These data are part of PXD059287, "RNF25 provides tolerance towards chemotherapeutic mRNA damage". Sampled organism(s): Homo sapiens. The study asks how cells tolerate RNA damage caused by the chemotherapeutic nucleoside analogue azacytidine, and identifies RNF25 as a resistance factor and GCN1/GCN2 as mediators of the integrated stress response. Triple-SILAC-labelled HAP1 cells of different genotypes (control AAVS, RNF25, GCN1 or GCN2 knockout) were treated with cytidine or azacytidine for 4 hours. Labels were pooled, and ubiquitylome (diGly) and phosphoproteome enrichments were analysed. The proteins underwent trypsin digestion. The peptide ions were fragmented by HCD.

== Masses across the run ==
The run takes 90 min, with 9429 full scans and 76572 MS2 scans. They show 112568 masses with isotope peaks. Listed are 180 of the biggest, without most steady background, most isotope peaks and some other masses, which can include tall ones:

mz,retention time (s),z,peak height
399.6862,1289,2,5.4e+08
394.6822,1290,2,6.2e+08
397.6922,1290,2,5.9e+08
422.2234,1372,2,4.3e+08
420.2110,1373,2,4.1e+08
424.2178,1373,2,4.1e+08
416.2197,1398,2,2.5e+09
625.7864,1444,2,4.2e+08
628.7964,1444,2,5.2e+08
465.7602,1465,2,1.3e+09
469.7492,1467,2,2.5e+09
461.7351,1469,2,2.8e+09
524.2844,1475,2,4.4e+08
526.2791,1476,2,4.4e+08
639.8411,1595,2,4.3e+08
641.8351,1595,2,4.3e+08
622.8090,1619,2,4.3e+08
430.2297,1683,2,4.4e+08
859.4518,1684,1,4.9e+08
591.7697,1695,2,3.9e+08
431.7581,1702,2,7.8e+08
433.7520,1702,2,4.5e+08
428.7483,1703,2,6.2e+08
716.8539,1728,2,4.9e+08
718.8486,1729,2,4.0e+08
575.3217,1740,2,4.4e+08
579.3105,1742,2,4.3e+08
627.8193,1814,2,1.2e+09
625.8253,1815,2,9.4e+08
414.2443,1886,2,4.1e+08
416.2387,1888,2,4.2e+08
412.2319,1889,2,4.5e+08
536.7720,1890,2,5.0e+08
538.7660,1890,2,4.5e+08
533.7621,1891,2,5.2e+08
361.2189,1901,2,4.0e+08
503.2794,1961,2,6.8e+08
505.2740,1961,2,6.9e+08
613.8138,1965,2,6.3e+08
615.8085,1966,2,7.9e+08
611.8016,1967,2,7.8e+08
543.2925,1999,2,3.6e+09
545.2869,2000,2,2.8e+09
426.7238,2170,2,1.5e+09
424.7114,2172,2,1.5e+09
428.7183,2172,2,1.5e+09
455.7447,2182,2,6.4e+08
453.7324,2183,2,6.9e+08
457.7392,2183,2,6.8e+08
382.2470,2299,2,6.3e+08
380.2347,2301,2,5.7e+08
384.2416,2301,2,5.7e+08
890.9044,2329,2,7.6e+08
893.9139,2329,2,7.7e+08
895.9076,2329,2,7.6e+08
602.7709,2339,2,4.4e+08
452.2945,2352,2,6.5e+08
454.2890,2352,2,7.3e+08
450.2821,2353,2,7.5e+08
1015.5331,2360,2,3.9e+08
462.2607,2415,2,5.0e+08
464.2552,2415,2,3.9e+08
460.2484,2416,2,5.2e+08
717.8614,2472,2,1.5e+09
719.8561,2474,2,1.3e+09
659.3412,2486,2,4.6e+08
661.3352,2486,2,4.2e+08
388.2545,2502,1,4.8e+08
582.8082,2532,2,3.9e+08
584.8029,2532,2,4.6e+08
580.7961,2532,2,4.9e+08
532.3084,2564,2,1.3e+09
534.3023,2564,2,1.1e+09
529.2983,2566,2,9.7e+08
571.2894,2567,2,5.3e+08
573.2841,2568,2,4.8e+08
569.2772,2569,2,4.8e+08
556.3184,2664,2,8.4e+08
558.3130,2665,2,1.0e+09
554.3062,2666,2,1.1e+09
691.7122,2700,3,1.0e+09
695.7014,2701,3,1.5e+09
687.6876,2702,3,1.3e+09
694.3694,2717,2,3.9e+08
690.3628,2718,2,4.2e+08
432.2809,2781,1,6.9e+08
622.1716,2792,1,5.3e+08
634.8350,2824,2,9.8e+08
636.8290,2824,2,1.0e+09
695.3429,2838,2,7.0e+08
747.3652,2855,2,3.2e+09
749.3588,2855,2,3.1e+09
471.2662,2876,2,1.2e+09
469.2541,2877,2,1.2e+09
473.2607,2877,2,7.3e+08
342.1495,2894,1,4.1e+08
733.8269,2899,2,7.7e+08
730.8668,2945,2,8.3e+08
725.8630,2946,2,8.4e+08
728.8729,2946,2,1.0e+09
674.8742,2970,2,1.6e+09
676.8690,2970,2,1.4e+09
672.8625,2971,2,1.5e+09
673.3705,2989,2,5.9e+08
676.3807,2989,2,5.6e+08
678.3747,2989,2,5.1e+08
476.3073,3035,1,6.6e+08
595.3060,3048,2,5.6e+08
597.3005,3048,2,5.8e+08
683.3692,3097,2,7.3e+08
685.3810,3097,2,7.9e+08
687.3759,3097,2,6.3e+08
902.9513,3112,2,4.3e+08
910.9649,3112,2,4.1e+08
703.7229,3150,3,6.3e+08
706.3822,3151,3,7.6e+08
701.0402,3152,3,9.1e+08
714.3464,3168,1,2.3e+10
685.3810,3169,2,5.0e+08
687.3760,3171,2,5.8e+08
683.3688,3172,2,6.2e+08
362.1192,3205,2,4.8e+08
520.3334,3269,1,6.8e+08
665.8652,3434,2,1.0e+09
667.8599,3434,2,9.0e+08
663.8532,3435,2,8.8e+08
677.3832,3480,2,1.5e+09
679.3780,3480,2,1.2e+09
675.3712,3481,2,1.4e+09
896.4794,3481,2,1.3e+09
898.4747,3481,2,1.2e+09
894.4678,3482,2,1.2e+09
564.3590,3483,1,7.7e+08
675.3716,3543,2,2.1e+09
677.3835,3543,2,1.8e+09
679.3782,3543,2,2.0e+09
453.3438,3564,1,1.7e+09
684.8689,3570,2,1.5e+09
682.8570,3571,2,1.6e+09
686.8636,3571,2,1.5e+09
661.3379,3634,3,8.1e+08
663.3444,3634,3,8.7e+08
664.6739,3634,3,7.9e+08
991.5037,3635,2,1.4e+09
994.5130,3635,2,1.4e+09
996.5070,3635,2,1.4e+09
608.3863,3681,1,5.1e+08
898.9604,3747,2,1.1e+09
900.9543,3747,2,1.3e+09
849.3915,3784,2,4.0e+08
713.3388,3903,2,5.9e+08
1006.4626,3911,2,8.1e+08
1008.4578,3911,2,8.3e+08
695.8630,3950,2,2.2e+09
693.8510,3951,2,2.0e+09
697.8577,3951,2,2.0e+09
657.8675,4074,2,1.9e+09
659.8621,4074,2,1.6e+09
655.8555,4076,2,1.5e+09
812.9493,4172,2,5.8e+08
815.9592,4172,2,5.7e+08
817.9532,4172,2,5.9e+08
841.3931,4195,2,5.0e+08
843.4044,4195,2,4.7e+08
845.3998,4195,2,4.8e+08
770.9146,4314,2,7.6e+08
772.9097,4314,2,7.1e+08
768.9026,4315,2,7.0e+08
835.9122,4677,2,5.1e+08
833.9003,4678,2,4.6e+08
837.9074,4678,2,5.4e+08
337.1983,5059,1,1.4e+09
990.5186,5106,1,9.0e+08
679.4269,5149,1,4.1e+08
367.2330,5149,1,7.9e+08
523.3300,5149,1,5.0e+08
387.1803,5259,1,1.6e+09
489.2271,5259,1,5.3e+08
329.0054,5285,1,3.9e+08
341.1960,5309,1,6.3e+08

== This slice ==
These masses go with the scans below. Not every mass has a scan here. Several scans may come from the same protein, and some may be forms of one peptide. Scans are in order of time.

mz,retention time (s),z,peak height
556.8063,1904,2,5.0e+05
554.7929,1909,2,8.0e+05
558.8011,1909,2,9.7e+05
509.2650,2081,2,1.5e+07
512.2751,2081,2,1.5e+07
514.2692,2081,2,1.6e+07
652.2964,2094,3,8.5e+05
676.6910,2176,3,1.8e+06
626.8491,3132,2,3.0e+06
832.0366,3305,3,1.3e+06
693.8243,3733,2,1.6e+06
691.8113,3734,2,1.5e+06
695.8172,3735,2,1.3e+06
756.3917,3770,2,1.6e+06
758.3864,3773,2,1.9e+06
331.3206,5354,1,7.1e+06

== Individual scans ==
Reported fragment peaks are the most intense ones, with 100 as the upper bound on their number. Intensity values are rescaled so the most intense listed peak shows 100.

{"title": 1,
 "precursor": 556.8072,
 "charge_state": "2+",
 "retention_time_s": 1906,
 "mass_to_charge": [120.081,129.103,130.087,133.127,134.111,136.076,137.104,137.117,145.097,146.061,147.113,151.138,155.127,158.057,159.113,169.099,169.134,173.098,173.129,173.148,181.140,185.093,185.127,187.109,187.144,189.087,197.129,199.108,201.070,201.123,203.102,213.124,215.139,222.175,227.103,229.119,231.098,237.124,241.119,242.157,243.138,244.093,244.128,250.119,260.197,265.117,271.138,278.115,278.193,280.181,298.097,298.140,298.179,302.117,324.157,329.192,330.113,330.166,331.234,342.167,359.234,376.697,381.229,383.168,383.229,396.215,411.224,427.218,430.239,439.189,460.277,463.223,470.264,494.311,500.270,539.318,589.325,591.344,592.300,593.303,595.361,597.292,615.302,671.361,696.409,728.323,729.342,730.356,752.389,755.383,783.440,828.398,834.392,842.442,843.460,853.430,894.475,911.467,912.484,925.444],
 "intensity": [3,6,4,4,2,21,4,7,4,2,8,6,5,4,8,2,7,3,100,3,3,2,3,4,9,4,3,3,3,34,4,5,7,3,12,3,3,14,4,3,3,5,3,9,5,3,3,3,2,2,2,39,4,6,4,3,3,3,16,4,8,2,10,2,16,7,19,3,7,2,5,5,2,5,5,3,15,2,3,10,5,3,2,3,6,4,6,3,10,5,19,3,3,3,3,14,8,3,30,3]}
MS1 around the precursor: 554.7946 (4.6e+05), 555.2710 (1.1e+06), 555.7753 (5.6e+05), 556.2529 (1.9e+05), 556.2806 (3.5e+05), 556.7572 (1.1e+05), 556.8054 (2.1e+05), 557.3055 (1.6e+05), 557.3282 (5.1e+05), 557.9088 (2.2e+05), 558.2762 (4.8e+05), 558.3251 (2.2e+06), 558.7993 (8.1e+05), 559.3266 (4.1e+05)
Candidates, best first:
1. SLESTTLTEK[Label:2H(4)] (prob. 99%)
From: Cysteine and glycine-rich protein 2 (CSRP2, Q16527)
Annotated peaks: 133.13 is y1-H2O, 134.11 is y1-NH3, 151.14 is y1, 173.13 is a2, 201.12 is b2, 280.18 is y2, 330.17 is b3, 381.23 is y3, 494.31 is y4, 595.36 is y5, 696.41 is y6, 783.44 is y7, 894.48 is y8-H2O, 912.48 is y8

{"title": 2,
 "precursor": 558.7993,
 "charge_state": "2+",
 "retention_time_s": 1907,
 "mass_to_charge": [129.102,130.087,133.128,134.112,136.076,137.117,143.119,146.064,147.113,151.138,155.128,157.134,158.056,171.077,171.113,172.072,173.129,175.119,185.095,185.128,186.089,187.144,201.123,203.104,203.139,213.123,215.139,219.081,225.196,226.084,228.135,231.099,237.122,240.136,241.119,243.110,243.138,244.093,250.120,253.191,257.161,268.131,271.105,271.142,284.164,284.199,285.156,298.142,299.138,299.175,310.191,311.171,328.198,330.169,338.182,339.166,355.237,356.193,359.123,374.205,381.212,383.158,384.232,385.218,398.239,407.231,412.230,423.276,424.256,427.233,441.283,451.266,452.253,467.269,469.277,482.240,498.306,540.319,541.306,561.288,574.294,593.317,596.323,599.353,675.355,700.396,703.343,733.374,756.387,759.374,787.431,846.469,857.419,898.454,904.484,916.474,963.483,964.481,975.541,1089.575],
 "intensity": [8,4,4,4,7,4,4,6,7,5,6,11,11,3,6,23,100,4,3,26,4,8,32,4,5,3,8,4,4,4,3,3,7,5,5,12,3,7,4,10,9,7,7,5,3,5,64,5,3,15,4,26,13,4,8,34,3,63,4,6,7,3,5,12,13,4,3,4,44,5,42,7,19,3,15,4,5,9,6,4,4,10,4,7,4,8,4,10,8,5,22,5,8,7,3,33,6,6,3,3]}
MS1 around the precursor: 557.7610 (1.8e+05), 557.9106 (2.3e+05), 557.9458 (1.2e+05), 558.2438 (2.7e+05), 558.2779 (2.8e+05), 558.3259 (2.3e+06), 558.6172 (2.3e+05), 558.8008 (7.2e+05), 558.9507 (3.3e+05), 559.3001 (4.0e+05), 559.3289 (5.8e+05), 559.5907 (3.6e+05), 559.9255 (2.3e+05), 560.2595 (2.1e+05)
Relative to scan 1, the neutral mass is about 3.98 Da heavier. The peaks in common include scan 1's b2 and b3. Moved by the same mass: scan 1's y1 to 155.13, y2 to 284.16, y3 to 385.22, y4 to 498.31, y5 to 599.35.
Candidates, best first:
1. SLESTTLTEK[Label:13C(6)15N(2)] (prob. 99%)
From: Cysteine and glycine-rich protein 2 (CSRP2, Q16527)
Annotated peaks: 137.12 is y1-H2O, 155.13 is y1, 173.13 is a2, 201.12 is b2, 284.16 is y2, 330.17 is b3, 385.22 is y3, 498.31 is y4, 599.35 is y5, 700.40 is y6, 787.43 is y7, 898.45 is y8-H2O, 916.47 is y8

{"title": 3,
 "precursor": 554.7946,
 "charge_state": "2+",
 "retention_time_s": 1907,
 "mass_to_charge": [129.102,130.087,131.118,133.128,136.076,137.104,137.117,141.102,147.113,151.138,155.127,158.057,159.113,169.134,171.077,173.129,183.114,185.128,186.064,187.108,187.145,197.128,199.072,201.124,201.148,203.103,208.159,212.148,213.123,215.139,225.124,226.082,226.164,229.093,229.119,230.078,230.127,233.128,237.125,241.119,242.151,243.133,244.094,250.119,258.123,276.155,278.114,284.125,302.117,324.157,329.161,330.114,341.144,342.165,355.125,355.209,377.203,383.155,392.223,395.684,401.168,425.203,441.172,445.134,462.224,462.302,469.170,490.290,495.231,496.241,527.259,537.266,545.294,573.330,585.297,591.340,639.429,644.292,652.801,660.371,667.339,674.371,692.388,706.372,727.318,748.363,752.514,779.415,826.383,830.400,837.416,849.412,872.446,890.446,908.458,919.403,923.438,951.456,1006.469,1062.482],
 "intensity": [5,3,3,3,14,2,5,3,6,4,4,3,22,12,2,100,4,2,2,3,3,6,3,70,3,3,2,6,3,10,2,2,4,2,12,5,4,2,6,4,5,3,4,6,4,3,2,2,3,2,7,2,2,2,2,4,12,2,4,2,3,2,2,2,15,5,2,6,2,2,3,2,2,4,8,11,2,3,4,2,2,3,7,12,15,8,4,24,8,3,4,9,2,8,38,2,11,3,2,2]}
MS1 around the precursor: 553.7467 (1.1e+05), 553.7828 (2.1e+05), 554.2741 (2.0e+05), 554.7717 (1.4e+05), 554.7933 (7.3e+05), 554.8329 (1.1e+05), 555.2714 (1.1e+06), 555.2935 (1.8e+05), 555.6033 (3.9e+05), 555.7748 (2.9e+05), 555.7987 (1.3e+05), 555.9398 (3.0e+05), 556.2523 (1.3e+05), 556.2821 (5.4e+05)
Compared with scan 1, the neutral mass is about 4.03 Da lighter. The peaks in common include scan 1's b2. Shifted by that mass: scan 1's y1 to 147.11, y2 to 276.16, y3 to 377.20, y4 to 490.29, y5 to 591.34.
Candidates, best first:
1. SLESTTLTEK (prob. 99%)
From: Cysteine and glycine-rich protein 2 (CSRP2, Q16527)
Annotated peaks: 129.10 is y1-H2O, 130.09 is y1-NH3, 147.11 is y1, 173.13 is a2, 183.11 is b2-H2O, 187.15 is int(TL-CO), 197.13 is int(TL-H2O), 201.12 is b2, 203.10 is int(TT), 215.14 is int(TL), 225.12 is int(LE-H2O), 243.13 is int(LE), 276.16 is y2, 377.20 is y3, 490.29 is y4, 573.33 is y5-H2O, 591.34 is y5, 674.37 is y6-H2O, 692.39 is y6, 779.42 is y7, 890.45 is y8-H2O, 908.46 is y8

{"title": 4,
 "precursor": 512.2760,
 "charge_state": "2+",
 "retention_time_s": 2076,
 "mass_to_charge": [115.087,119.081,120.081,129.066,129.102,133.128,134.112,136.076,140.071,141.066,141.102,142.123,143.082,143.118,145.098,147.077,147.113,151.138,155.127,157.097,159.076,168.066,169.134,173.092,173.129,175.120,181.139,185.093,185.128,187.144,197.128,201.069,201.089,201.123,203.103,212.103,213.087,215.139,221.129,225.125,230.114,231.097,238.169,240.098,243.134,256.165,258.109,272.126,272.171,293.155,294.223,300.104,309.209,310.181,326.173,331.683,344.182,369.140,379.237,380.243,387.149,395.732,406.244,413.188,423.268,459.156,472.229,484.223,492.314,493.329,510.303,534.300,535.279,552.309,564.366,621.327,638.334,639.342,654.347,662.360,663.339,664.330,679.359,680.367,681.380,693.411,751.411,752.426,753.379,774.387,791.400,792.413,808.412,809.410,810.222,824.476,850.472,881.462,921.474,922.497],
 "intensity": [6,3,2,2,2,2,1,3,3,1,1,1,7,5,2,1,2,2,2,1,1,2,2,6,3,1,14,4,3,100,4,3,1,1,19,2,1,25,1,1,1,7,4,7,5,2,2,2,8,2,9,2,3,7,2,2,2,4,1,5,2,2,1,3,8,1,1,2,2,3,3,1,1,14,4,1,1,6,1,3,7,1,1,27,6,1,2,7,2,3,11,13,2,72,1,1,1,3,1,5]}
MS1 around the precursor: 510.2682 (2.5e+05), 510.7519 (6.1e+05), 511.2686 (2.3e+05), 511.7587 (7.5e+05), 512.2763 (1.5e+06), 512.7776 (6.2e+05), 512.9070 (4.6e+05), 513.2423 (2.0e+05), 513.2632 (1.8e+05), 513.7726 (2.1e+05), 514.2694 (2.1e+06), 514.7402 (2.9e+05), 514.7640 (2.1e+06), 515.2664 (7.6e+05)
Candidates, best first:
1. TLEQEIER[Label:13C(6)] (prob. 99%)
From: DnaJ homolog subfamily C member 17 (DNAJC17, Q9NVM6)
Annotated peaks: 181.14 is y1, 187.14 is a2, 197.13 is b2-H2O, 215.14 is b2, 225.13 is int(LE-H2O), 230.11 is int(EQ-CO), 240.10 is int(EQ-H2O), 243.13 is int(LE), 258.11 is int(EQ), 293.16 is y2-NH3, 310.18 is y2, 326.17 is b3-H2O, 331.68 is y5-H2O(2+), 344.18 is b3, 369.14 is int(EQE-H2O), 387.15 is int(EQE), 423.27 is y3, 534.30 is y4-H2O, 535.28 is y4-NH3, 552.31 is y4, 662.36 is y5-H2O, 663.34 is y5-NH3, 680.37 is y5, 791.40 is y6-H2O, 809.41 is y6, 922.50 is y7

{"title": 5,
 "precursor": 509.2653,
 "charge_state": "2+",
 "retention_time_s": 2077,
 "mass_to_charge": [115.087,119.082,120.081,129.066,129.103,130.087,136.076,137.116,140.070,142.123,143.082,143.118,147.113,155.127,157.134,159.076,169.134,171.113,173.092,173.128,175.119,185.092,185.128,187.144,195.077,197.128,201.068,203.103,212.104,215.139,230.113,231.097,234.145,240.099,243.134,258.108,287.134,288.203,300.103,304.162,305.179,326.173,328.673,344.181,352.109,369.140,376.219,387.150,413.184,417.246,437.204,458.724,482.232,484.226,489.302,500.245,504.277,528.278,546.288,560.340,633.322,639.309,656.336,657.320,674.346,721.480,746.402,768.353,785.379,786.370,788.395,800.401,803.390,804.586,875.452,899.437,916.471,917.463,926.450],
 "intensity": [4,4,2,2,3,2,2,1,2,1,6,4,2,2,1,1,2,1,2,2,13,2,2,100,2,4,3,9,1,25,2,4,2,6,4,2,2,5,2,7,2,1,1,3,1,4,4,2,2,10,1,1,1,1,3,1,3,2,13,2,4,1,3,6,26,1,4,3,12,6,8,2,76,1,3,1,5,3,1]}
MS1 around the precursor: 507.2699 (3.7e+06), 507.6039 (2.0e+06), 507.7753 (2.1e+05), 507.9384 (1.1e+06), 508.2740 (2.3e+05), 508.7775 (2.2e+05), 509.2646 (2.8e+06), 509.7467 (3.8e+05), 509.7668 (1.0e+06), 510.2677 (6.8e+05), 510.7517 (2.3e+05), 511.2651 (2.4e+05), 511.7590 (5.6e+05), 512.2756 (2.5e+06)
Against scan 4, this peptide measures about 6.02 Da lighter. The peaks in common include scan 4's b2 and b3. Moved by the same mass: that scan's y1 to 175.12, y2 to 304.16, y3 to 417.25, y4 to 546.29, y5 to 674.35.
Candidates, best first:
1. TLEQEIER (prob. 99%)
From: DnaJ homolog subfamily C member 17 (DNAJC17, Q9NVM6)
Annotated peaks: 175.12 is y1, 187.14 is a2, 197.13 is b2-H2O, 215.14 is b2, 230.11 is int(EQ-CO), 240.10 is int(EQ-H2O), 243.13 is int(LE), 258.11 is int(EQ), 287.13 is y2-NH3, 304.16 is y2, 326.17 is b3-H2O, 328.67 is y5-H2O(2+), 344.18 is b3, 369.14 is int(EQE-H2O), 387.15 is int(EQE), 417.25 is y3, 528.28 is y4-H2O, 546.29 is y4, 656.34 is y5-H2O, 657.32 is y5-NH3, 674.35 is y5, 785.38 is y6-H2O, 786.37 is y6-NH3, 803.39 is y6, 916.47 is y7

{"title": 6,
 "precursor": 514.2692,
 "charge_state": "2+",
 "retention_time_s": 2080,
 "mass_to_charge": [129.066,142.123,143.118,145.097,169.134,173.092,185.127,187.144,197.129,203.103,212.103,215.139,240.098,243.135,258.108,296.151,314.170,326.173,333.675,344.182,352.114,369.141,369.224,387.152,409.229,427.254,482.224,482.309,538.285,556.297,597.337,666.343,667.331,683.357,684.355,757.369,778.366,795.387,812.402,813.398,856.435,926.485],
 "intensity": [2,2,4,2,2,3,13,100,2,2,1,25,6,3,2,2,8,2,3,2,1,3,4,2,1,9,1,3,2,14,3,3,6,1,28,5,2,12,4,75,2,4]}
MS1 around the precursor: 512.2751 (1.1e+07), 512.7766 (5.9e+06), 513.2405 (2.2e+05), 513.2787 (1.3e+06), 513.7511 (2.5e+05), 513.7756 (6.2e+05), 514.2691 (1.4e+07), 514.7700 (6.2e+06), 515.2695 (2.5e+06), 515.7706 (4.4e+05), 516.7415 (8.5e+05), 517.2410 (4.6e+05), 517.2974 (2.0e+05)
Compared with scan 5, this peptide measures about 10.01 Da heavier. Recurring here: that scan's b2 and b3. Moved by the same mass: that scan's y1 to 185.13, y2 to 314.17, y3 to 427.25, y4 to 556.30, y5 to 684.36.
Candidates, best first:
1. TLEQEIER[Label:13C(6)15N(4)] (prob. 99%)
From: DnaJ homolog subfamily C member 17 (DNAJC17, Q9NVM6)
Annotated peaks: 185.13 is y1, 187.14 is a2, 197.13 is b2-H2O, 215.14 is b2, 240.10 is int(EQ-H2O), 243.14 is int(LE), 258.11 is int(EQ), 314.17 is y2, 326.17 is b3-H2O, 333.68 is y5-H2O(2+), 344.18 is b3, 369.14 is int(EQE-H2O), 387.15 is int(EQE), 427.25 is y3, 538.29 is y4-H2O, 556.30 is y4, 666.34 is y5-H2O, 667.33 is y5-NH3, 684.36 is y5, 795.39 is y6-H2O, 813.40 is y6, 926.49 is y7

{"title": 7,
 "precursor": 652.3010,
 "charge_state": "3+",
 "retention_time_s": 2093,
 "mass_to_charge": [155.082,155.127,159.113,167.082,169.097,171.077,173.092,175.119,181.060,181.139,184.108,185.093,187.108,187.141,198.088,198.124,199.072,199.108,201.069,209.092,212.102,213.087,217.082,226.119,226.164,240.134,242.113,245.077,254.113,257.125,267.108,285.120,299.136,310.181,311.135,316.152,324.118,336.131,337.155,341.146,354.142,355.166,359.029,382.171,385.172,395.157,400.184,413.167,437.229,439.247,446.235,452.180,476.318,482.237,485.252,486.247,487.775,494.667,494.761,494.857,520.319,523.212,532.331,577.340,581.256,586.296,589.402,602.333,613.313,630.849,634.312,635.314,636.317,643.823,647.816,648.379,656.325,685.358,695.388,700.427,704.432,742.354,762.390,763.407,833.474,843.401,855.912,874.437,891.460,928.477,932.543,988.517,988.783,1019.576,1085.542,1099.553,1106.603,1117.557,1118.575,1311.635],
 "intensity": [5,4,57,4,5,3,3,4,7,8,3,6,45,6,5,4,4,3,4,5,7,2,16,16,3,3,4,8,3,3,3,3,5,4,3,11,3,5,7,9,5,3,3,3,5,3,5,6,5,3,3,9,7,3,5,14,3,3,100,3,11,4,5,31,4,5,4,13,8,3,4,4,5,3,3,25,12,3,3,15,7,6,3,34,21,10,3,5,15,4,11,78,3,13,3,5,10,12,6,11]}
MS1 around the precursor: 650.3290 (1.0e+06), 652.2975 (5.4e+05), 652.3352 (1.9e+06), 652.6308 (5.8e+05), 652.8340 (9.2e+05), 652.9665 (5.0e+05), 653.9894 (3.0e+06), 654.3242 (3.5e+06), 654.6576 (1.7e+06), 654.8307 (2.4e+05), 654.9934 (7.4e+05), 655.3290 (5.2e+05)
Candidates, best first:
1. DEPNSTPEK[GG]TEQFYR (prob. 90%)
From: Ribosomal L1 domain-containing protein 1 (RSL1D1, O76021)
Annotated peaks: 175.12 is y1, 217.08 is a2, 245.08 is b2, 324.12 is b3-H2O, 485.25 is y3, 613.31 is y4, 656.33 is y9(2+), 742.35 is y5, 843.40 is y6, 855.91 is y13(2+), 1085.54 is y7, 1311.64 is y9

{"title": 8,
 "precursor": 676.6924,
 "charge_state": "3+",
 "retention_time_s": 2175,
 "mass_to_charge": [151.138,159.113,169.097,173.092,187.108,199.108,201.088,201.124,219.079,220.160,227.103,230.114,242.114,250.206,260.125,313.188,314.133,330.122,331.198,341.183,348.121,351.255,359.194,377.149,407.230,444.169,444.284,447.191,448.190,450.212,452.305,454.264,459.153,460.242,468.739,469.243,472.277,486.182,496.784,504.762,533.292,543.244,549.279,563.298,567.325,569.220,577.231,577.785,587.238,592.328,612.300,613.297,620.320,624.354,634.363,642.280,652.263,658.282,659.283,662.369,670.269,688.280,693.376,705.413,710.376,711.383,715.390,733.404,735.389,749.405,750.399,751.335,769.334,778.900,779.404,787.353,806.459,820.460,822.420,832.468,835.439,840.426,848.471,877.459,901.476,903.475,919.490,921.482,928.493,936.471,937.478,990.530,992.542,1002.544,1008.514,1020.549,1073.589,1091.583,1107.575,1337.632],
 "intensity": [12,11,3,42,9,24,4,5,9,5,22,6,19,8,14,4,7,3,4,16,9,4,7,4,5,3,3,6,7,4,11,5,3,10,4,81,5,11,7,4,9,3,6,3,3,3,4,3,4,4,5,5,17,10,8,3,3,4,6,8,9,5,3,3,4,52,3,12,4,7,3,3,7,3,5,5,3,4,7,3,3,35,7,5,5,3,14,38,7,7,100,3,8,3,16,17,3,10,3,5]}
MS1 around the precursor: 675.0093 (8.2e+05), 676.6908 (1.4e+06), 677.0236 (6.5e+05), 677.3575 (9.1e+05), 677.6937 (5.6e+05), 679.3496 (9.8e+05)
Candidates, best first:
1. TASVLSK[Label:2H(4)]DDVAPESGDTTVK[Label:2H(4)] (prob. 99%)
From: Ribosomal L1 domain-containing protein 1 (RSL1D1, O76021)
Annotated peaks: 151.14 is y1, 159.11 is int(SV-CO), 169.10 is int(AP), 173.09 is b2, 187.11 is int(SV), 199.11 is int(PE-CO), 201.12 is int(LS), 220.16 is int(SK[Label:2H(4)]), 227.10 is int(PE), 242.11 is b3-H2O, 250.21 is y2, 260.13 is b3, 314.13 is int(PES), 331.20 is a4, 341.18 is b4-H2O, 351.26 is y3, 359.19 is b4, 444.28 is a5, 450.21 is int(SK[Label:2H(4)]DD), 452.31 is y4, 454.26 is b5-H2O, 460.24 is y9-H2O(2+), 469.24 is y9(2+), 472.28 is b5, 486.18 is int(PESGD), 504.76 is y10(2+), 567.33 is y5, 624.35 is y6, 693.38 is y7-H2O, 711.38 is y7, 735.39 is y14(2+), 778.90 is y15(2+), 779.40 is y15(2+) 13C, 806.46 is b8, 822.42 is y8-H2O, 835.44 is y16(2+), 840.43 is y8, 903.48 is b9-H2O, 919.49 is y18-H2O(2+), 921.48 is b9, 928.49 is y18(2+), 937.48 is y9, 1002.54 is b10-H2O, 1008.51 is y10, 1020.55 is b10, 1073.59 is b11-H2O, 1091.58 is b11, 1107.58 is y11, 1337.63 is y13

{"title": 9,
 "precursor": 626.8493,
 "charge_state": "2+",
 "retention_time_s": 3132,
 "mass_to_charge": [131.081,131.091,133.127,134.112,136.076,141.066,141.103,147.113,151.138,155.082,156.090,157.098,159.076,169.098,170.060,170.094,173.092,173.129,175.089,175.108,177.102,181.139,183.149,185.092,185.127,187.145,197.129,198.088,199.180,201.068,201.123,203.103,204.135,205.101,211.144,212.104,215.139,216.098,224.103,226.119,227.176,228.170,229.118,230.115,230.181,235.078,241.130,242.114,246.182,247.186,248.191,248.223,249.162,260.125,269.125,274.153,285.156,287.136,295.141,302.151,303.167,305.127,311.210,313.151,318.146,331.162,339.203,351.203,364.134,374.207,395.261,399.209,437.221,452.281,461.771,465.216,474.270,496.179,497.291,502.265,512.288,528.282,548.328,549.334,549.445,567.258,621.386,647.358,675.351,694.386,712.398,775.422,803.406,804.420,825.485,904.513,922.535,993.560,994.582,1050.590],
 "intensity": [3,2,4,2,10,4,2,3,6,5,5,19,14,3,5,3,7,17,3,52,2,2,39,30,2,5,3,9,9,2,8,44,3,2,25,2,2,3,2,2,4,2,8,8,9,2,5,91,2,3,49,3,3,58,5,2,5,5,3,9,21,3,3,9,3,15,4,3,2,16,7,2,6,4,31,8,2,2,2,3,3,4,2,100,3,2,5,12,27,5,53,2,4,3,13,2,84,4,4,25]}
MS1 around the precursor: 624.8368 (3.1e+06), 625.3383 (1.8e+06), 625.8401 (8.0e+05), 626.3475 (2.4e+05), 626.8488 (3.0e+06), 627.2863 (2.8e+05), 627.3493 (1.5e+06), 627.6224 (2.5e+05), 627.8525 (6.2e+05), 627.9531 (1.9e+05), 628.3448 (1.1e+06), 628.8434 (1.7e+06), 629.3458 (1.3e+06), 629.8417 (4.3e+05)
Candidates, best first:
1. TTGAPIYPGFPK[Label:2H(4)] (prob. 99%)
From: E3 ubiquitin-protein ligase RNF8 (RNF8, O76064)
Annotated peaks: 131.08 is int(TG-CO), 133.13 is y1-H2O, 134.11 is y1-NH3, 136.08 is imm. Y, 141.07 is int(TG-H2O), 141.10 is int(AP-CO), 151.14 is y1, 155.08 is int(PG), 159.08 is int(TG), 169.10 is int(AP), 175.11 is a2, 183.15 is int(PI-CO), 185.09 is b2-H2O, 203.10 is b2, 211.14 is int(PI), 212.10 is int(TGA-H2O), 226.12 is int(GAP), 230.12 is int(TGA), 230.18 is y2-H2O, 242.11 is b3-H2O, 248.19 is y2, 260.13 is b3, 302.15 is int(PGF), 303.17 is a4, 313.15 is b4-H2O, 318.15 is int(YPG), 331.16 is b4, 339.20 is int(GAPI), 374.21 is int(PIY), 395.26 is y3, 452.28 is y4, 461.77 is y8(2+), 465.22 is int(YPGF), 497.29 is y9(2+), 528.28 is int(PIYPG), 549.33 is y5, 675.35 is int(PIYPGF), 712.40 is y6, 825.49 is y7, 922.54 is y8, 1050.59 is y10

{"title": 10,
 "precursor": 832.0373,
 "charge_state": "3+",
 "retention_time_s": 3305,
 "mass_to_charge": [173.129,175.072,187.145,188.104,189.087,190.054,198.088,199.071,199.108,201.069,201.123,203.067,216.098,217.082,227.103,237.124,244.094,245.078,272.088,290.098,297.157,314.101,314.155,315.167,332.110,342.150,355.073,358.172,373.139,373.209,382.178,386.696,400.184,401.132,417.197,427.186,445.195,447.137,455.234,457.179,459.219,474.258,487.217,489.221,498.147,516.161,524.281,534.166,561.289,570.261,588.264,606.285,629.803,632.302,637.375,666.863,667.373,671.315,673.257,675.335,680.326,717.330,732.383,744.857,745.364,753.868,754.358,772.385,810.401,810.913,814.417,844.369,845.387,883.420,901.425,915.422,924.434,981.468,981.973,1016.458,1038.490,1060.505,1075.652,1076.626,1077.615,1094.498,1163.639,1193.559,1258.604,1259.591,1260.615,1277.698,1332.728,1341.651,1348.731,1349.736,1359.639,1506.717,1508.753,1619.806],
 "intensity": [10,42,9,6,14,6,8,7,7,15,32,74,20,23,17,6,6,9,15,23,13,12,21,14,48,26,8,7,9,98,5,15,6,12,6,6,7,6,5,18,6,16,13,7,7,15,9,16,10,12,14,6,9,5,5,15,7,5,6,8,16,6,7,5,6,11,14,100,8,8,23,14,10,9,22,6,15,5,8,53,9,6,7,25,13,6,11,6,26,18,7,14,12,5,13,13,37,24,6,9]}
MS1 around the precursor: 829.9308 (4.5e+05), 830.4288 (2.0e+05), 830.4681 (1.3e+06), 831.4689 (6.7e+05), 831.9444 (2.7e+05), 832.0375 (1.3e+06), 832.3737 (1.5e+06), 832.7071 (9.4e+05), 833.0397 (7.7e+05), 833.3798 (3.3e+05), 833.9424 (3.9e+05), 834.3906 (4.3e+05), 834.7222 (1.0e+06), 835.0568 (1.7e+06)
Candidates, best first:
1. SDSEDIC[+125.0477]LFTK[+114.0429]DEPNSTPEK (prob. 90%)
From: Ribosomal L1 domain-containing protein 1 (RSL1D1, O76021)
Annotated peaks: 175.07 is a2, 189.09 is int(ST), 199.07 is int(SE-H2O), 199.11 is int(TP), 203.07 is b2, 217.08 is int(SE), 227.10 is int(EP), 245.08 is int(ED), 272.09 is b3-H2O, 290.10 is b3, 314.10 is int(DSE-H2O), 314.16 is int(IC[+125.0477]-CO), 332.11 is int(DSE), 342.15 is int(IC[+125.0477]), 358.17 is int(K[+114.0429]D), 373.21 is y3, 386.70 is y7(2+), 400.18 is int(PNST), 401.13 is b4-H2O, 445.20 is int(SEDI), 447.14 is int(DSED), 455.23 is int(IC[+125.0477]L), 457.18 is int(DIC[+125.0477]), 459.22 is int(TK[+114.0429]D), 474.26 is y4, 487.22 is int(K[+114.0429]DE), 489.22 is int(C[+125.0477]LF), 516.16 is b5-H2O, 534.17 is b5, 561.29 is y5, 570.26 is int(DIC[+125.0477]L), 588.26 is int(TK[+114.0429]DE), 629.80 is y10(2+), 671.32 is y11-H2O(2+), 675.34 is y6, 680.33 is y11(2+), 744.86 is y12-H2O(2+), 745.36 is y12-H2O(2+) 13C, 753.87 is y12(2+), 772.39 is y7, 810.40 is y13(2+), 883.42 is y8-H2O, 901.43 is y8, 915.42 is y14-H2O(2+), 924.43 is y14(2+), 1016.46 is y9, 1038.49 is y16(2+), 1094.50 is y17-NH3(2+), 1258.60 is y10, 1341.65 is y11-H2O, 1359.64 is y11, 1506.72 is y12, 1619.81 is y13

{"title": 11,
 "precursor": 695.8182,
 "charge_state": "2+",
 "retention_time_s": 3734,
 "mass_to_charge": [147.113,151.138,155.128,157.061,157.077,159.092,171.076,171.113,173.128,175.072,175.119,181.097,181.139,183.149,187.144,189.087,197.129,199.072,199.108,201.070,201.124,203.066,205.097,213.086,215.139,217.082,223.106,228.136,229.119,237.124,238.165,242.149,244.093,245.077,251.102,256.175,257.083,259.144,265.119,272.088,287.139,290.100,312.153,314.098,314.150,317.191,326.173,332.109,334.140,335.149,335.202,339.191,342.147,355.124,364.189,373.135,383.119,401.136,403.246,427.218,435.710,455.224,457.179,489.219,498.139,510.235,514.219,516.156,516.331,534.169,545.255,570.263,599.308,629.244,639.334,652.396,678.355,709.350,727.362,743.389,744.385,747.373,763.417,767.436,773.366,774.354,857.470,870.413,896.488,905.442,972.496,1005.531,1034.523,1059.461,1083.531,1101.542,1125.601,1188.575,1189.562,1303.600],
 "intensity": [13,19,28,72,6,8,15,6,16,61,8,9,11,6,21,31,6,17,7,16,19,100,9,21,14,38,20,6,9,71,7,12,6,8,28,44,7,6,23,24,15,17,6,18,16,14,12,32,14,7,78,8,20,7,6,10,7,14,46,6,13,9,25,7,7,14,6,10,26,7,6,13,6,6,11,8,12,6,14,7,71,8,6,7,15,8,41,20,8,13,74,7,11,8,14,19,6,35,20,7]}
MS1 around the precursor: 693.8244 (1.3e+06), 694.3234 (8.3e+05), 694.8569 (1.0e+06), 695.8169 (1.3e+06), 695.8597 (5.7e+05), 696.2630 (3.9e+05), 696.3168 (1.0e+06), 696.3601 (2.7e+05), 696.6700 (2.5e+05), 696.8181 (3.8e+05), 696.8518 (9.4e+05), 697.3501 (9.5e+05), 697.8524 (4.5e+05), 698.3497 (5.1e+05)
Relative to scan 10, this peptide measures about 1103.47 Da lighter. Shared peaks include that scan's b2, b3 and b5. Moved by the same mass: that scan's y11 to 256.18 (y2 here), y12 to 403.25 (y3 here), y13 to 516.33 (y4 here).
Candidates, best first:
1. SDSEDIC[+125.0477]LFTK[+8.0142] (prob. 90%)
From: Ribosomal L1 domain-containing protein 1 (RSL1D1, O76021)
Annotated peaks: 155.13 is y1, 175.07 is a2, 203.07 is b2, 238.17 is y2-H2O, 256.18 is y2, 272.09 is b3-H2O, 290.10 is b3, 314.10 is int(DSE-H2O), 332.11 is int(DSE), 401.14 is b4-H2O, 403.25 is y3, 457.18 is int(DIC[+125.0477]), 489.22 is int(C[+125.0477]LF), 516.16 is b5-H2O, 516.33 is y4, 534.17 is b5, 570.26 is int(DIC[+125.0477]L), 629.24 is b6-H2O, 727.36 is y5-NH3, 744.39 is y5, 857.47 is y6, 972.50 is y7, 1083.53 is y8-H2O, 1101.54 is y8, 1188.58 is y9, 1303.60 is y10

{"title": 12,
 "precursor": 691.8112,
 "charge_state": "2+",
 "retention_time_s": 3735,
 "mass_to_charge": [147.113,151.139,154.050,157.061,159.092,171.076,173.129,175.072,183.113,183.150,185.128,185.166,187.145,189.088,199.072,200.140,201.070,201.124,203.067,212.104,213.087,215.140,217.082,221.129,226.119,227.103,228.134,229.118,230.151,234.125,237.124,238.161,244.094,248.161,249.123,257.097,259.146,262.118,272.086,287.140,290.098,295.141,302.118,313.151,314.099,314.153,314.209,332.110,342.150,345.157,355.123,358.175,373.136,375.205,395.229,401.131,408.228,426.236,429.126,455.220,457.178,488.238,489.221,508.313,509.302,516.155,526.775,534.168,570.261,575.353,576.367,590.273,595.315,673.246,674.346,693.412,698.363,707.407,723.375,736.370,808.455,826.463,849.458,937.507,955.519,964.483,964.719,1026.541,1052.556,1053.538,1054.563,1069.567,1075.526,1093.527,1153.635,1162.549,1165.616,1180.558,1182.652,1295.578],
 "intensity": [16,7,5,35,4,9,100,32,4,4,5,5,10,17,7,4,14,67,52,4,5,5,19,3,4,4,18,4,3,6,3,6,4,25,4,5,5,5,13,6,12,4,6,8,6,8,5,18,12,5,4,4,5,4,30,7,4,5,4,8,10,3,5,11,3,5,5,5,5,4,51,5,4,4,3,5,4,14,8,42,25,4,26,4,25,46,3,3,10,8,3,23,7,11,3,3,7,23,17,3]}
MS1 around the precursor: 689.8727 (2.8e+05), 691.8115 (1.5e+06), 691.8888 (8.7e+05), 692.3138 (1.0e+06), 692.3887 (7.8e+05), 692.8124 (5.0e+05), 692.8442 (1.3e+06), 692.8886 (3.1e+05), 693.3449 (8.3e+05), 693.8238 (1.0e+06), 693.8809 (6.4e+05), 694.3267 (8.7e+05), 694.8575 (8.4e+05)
Relative to scan 11, this peptide measures about 8.01 Da lighter. Shared peaks include that scan's b2, b3 and b5. Moved by the same mass: that scan's y1 to 147.11, y2 to 248.16, y3 to 395.23, y4 to 508.31, y5 to 736.37.
Candidates, best first:
1. SDSEDIC[+125.0477]LFTK (prob. 90%)
From: Ribosomal L1 domain-containing protein 1 (RSL1D1, O76021)
Annotated peaks: 147.11 is y1, 175.07 is a2, 203.07 is b2, 230.15 is y2-H2O, 248.16 is y2, 272.09 is b3-H2O, 290.10 is b3, 314.10 is int(DSE-H2O), 332.11 is int(DSE), 395.23 is y3, 401.13 is b4-H2O, 457.18 is int(DIC[+125.0477]), 508.31 is y4, 516.16 is b5-H2O, 534.17 is b5, 570.26 is int(DIC[+125.0477]L), 736.37 is y5, 849.46 is y6, 964.48 is y7, 1093.53 is y8, 1162.55 is y9-H2O, 1180.56 is y9, 1295.58 is y10

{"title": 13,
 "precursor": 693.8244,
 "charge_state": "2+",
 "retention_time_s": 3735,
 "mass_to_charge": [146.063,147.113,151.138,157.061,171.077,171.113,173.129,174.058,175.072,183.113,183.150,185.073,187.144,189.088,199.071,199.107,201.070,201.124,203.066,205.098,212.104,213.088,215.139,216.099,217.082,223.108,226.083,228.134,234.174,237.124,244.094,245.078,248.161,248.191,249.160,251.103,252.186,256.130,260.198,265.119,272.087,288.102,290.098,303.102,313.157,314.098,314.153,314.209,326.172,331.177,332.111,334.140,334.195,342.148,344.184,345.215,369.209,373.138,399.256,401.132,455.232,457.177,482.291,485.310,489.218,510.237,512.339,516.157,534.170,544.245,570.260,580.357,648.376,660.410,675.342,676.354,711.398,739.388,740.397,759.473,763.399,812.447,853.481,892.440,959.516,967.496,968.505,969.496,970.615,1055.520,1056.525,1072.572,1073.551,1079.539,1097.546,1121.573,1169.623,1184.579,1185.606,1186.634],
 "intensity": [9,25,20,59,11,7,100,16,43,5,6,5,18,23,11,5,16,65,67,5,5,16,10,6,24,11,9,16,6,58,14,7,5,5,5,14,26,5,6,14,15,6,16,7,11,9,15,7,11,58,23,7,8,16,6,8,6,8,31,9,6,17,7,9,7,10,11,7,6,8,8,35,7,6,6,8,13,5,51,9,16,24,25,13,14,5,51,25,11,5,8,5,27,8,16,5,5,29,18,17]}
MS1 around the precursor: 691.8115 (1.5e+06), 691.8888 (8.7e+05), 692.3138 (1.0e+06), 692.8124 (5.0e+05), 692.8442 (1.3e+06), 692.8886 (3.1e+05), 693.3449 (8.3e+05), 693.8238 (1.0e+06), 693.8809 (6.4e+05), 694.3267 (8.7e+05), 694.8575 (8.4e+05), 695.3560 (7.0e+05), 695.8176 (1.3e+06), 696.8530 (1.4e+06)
Compared with scan 12, this peptide measures about 4.03 Da heavier. The peaks in common include scan 12's b2, b3 and b5. Shifted by that mass: that scan's y1 to 151.14, y2 to 252.19, y3 to 399.26, y4 to 512.34, y5 to 740.40.
Candidates, best first:
1. SDSEDIC[+125.0477]LFTK[+4.0251] (prob. 90%)
From: Ribosomal L1 domain-containing protein 1 (RSL1D1, O76021)
Annotated peaks: 151.14 is y1, 175.07 is a2, 203.07 is b2, 234.17 is y2-H2O, 252.19 is y2, 272.09 is b3-H2O, 290.10 is b3, 314.10 is int(DSE-H2O), 332.11 is int(DSE), 399.26 is y3, 401.13 is b4-H2O, 455.23 is int(IC[+125.0477]L), 457.18 is int(DIC[+125.0477]), 489.22 is int(C[+125.0477]LF), 512.34 is y4, 516.16 is b5-H2O, 534.17 is b5, 570.26 is int(DIC[+125.0477]L), 740.40 is y5, 853.48 is y6, 968.51 is y7, 1079.54 is y8-H2O, 1097.55 is y8, 1184.58 is y9

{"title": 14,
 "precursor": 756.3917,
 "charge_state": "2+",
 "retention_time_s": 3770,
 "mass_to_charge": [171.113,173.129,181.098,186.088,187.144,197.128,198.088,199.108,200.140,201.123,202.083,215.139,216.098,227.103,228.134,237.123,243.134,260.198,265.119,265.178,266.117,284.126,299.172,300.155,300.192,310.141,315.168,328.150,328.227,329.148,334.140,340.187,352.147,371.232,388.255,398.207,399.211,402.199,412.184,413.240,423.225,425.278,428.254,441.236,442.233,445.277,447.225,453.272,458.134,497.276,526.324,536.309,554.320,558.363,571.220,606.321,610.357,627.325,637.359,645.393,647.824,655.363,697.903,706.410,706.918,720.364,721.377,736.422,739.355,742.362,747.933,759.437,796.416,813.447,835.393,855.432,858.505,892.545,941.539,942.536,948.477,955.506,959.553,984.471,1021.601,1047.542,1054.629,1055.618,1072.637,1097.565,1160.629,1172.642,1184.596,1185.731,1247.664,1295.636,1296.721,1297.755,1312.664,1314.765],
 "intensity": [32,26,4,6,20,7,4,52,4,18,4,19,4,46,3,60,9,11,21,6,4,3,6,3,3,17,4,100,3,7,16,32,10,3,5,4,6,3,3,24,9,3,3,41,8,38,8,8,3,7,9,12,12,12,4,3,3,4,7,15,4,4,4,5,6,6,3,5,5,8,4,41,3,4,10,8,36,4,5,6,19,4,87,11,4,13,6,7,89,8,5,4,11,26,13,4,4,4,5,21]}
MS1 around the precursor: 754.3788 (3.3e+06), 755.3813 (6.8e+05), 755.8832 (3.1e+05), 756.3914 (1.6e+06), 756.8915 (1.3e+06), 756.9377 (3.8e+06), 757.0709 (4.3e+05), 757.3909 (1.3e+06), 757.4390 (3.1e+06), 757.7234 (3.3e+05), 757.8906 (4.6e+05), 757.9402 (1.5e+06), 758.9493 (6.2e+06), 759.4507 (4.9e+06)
Candidates, best first:
1. TYSLVLDNC[+125.0477]INK[+4.0251] (prob. 90%)
From: E3 ubiquitin-protein ligase RNF8 (RNF8, O76064)
Annotated peaks: 237.12 is a2, 265.12 is b2, 265.18 is y2, 334.14 is b3-H2O, 352.15 is b3, 447.23 is b4-H2O, 606.32 is y4, 720.36 is y5, 835.39 is y6, 948.48 is y7, 1047.54 is y8, 1160.63 is y9, 1247.66 is y10

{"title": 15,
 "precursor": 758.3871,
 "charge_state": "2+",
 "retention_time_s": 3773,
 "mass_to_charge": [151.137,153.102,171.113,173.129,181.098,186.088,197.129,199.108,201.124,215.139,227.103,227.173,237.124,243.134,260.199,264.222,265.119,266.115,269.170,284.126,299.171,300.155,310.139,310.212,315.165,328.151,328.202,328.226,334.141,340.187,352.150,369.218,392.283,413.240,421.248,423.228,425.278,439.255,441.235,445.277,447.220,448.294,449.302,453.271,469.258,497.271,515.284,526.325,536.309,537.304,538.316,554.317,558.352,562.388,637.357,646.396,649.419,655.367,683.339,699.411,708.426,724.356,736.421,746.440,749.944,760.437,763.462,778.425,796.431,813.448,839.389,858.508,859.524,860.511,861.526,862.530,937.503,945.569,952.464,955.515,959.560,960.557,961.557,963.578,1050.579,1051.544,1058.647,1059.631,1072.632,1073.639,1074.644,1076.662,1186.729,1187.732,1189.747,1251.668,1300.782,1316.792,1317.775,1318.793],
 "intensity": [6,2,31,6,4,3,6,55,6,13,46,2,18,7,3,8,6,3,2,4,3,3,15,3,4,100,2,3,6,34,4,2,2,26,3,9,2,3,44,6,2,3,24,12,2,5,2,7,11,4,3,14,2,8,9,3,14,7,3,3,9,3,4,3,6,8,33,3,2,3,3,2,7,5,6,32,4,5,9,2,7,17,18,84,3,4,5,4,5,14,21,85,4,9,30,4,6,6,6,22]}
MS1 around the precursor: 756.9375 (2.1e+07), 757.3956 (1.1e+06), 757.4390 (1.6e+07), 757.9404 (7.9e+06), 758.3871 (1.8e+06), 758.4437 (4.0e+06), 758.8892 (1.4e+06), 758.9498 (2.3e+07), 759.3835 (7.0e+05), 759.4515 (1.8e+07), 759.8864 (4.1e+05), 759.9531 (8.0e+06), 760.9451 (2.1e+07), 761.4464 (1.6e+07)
Candidates, best first:
1. TYSLVLDNC[+125.0477]INK[+8.0142] (prob. 40%)
From: E3 ubiquitin-protein ligase RNF8 (RNF8, O76064), if the peptide is right
Annotated peaks: 237.12 is a2, 265.12 is b2, 269.17 is y2, 334.14 is b3-H2O, 352.15 is b3, 447.22 is b4-H2O, 724.36 is y5, 839.39 is y6, 952.46 is y7, 1051.54 is y8, 1251.67 is y10

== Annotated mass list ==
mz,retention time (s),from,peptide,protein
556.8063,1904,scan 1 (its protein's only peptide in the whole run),SLESTTLTEK[Label:2H(4)],CSRP2 (rests on one peptide)
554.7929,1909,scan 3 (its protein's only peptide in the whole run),SLESTTLTEK,CSRP2 (rests on one peptide)
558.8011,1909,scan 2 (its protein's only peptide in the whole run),SLESTTLTEK[Label:13C(6)15N(2)],CSRP2 (rests on one peptide)
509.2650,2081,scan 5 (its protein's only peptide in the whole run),TLEQEIER,DNAJC17 (rests on one peptide)
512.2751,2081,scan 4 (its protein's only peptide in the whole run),TLEQEIER[Label:13C(6)],DNAJC17 (rests on one peptide)
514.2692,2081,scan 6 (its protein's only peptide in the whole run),TLEQEIER[Label:13C(6)15N(4)],DNAJC17 (rests on one peptide)
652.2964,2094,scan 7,DEPNSTPEK[GG]TEQFYR,RSL1D1
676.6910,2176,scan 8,TASVLSK[Label:2H(4)]DDVAPESGDTTVK[Label:2H(4)],RSL1D1
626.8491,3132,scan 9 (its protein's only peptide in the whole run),TTGAPIYPGFPK[Label:2H(4)],RNF8 (rests on one peptide)
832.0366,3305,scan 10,SDSEDIC[+125.0477]LFTK[+114.0429]DEPNSTPEK,RSL1D1
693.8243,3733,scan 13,SDSEDIC[+125.0477]LFTK[+4.0251],RSL1D1
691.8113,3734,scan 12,SDSEDIC[+125.0477]LFTK,RSL1D1
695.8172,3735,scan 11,SDSEDIC[+125.0477]LFTK[+8.0142],RSL1D1
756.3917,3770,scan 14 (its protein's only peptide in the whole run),TYSLVLDNC[+125.0477]INK[+4.0251],RNF8 (rests on one peptide)
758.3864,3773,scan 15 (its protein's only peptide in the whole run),TYSLVLDNC[+125.0477]INK[+8.0142] (only a guess),"RNF8, if the peptide is right (rests on one peptide)"
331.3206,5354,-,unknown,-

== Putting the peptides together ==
- Scans 7, 8, 10, 11, 12 and 13: 4 peptides of Ribosomal L1 domain-containing protein 1 (RSL1D1, O76021). These scans cover residues 90-115 and 312-331 of its 490 residues.
- Scans 9 and 14: 2 peptides of E3 ubiquitin-protein ligase RNF8 (RNF8, O76064). These scans cover residues 215-226 and 448-459 of its 485 residues. Scan 15 may belong here too.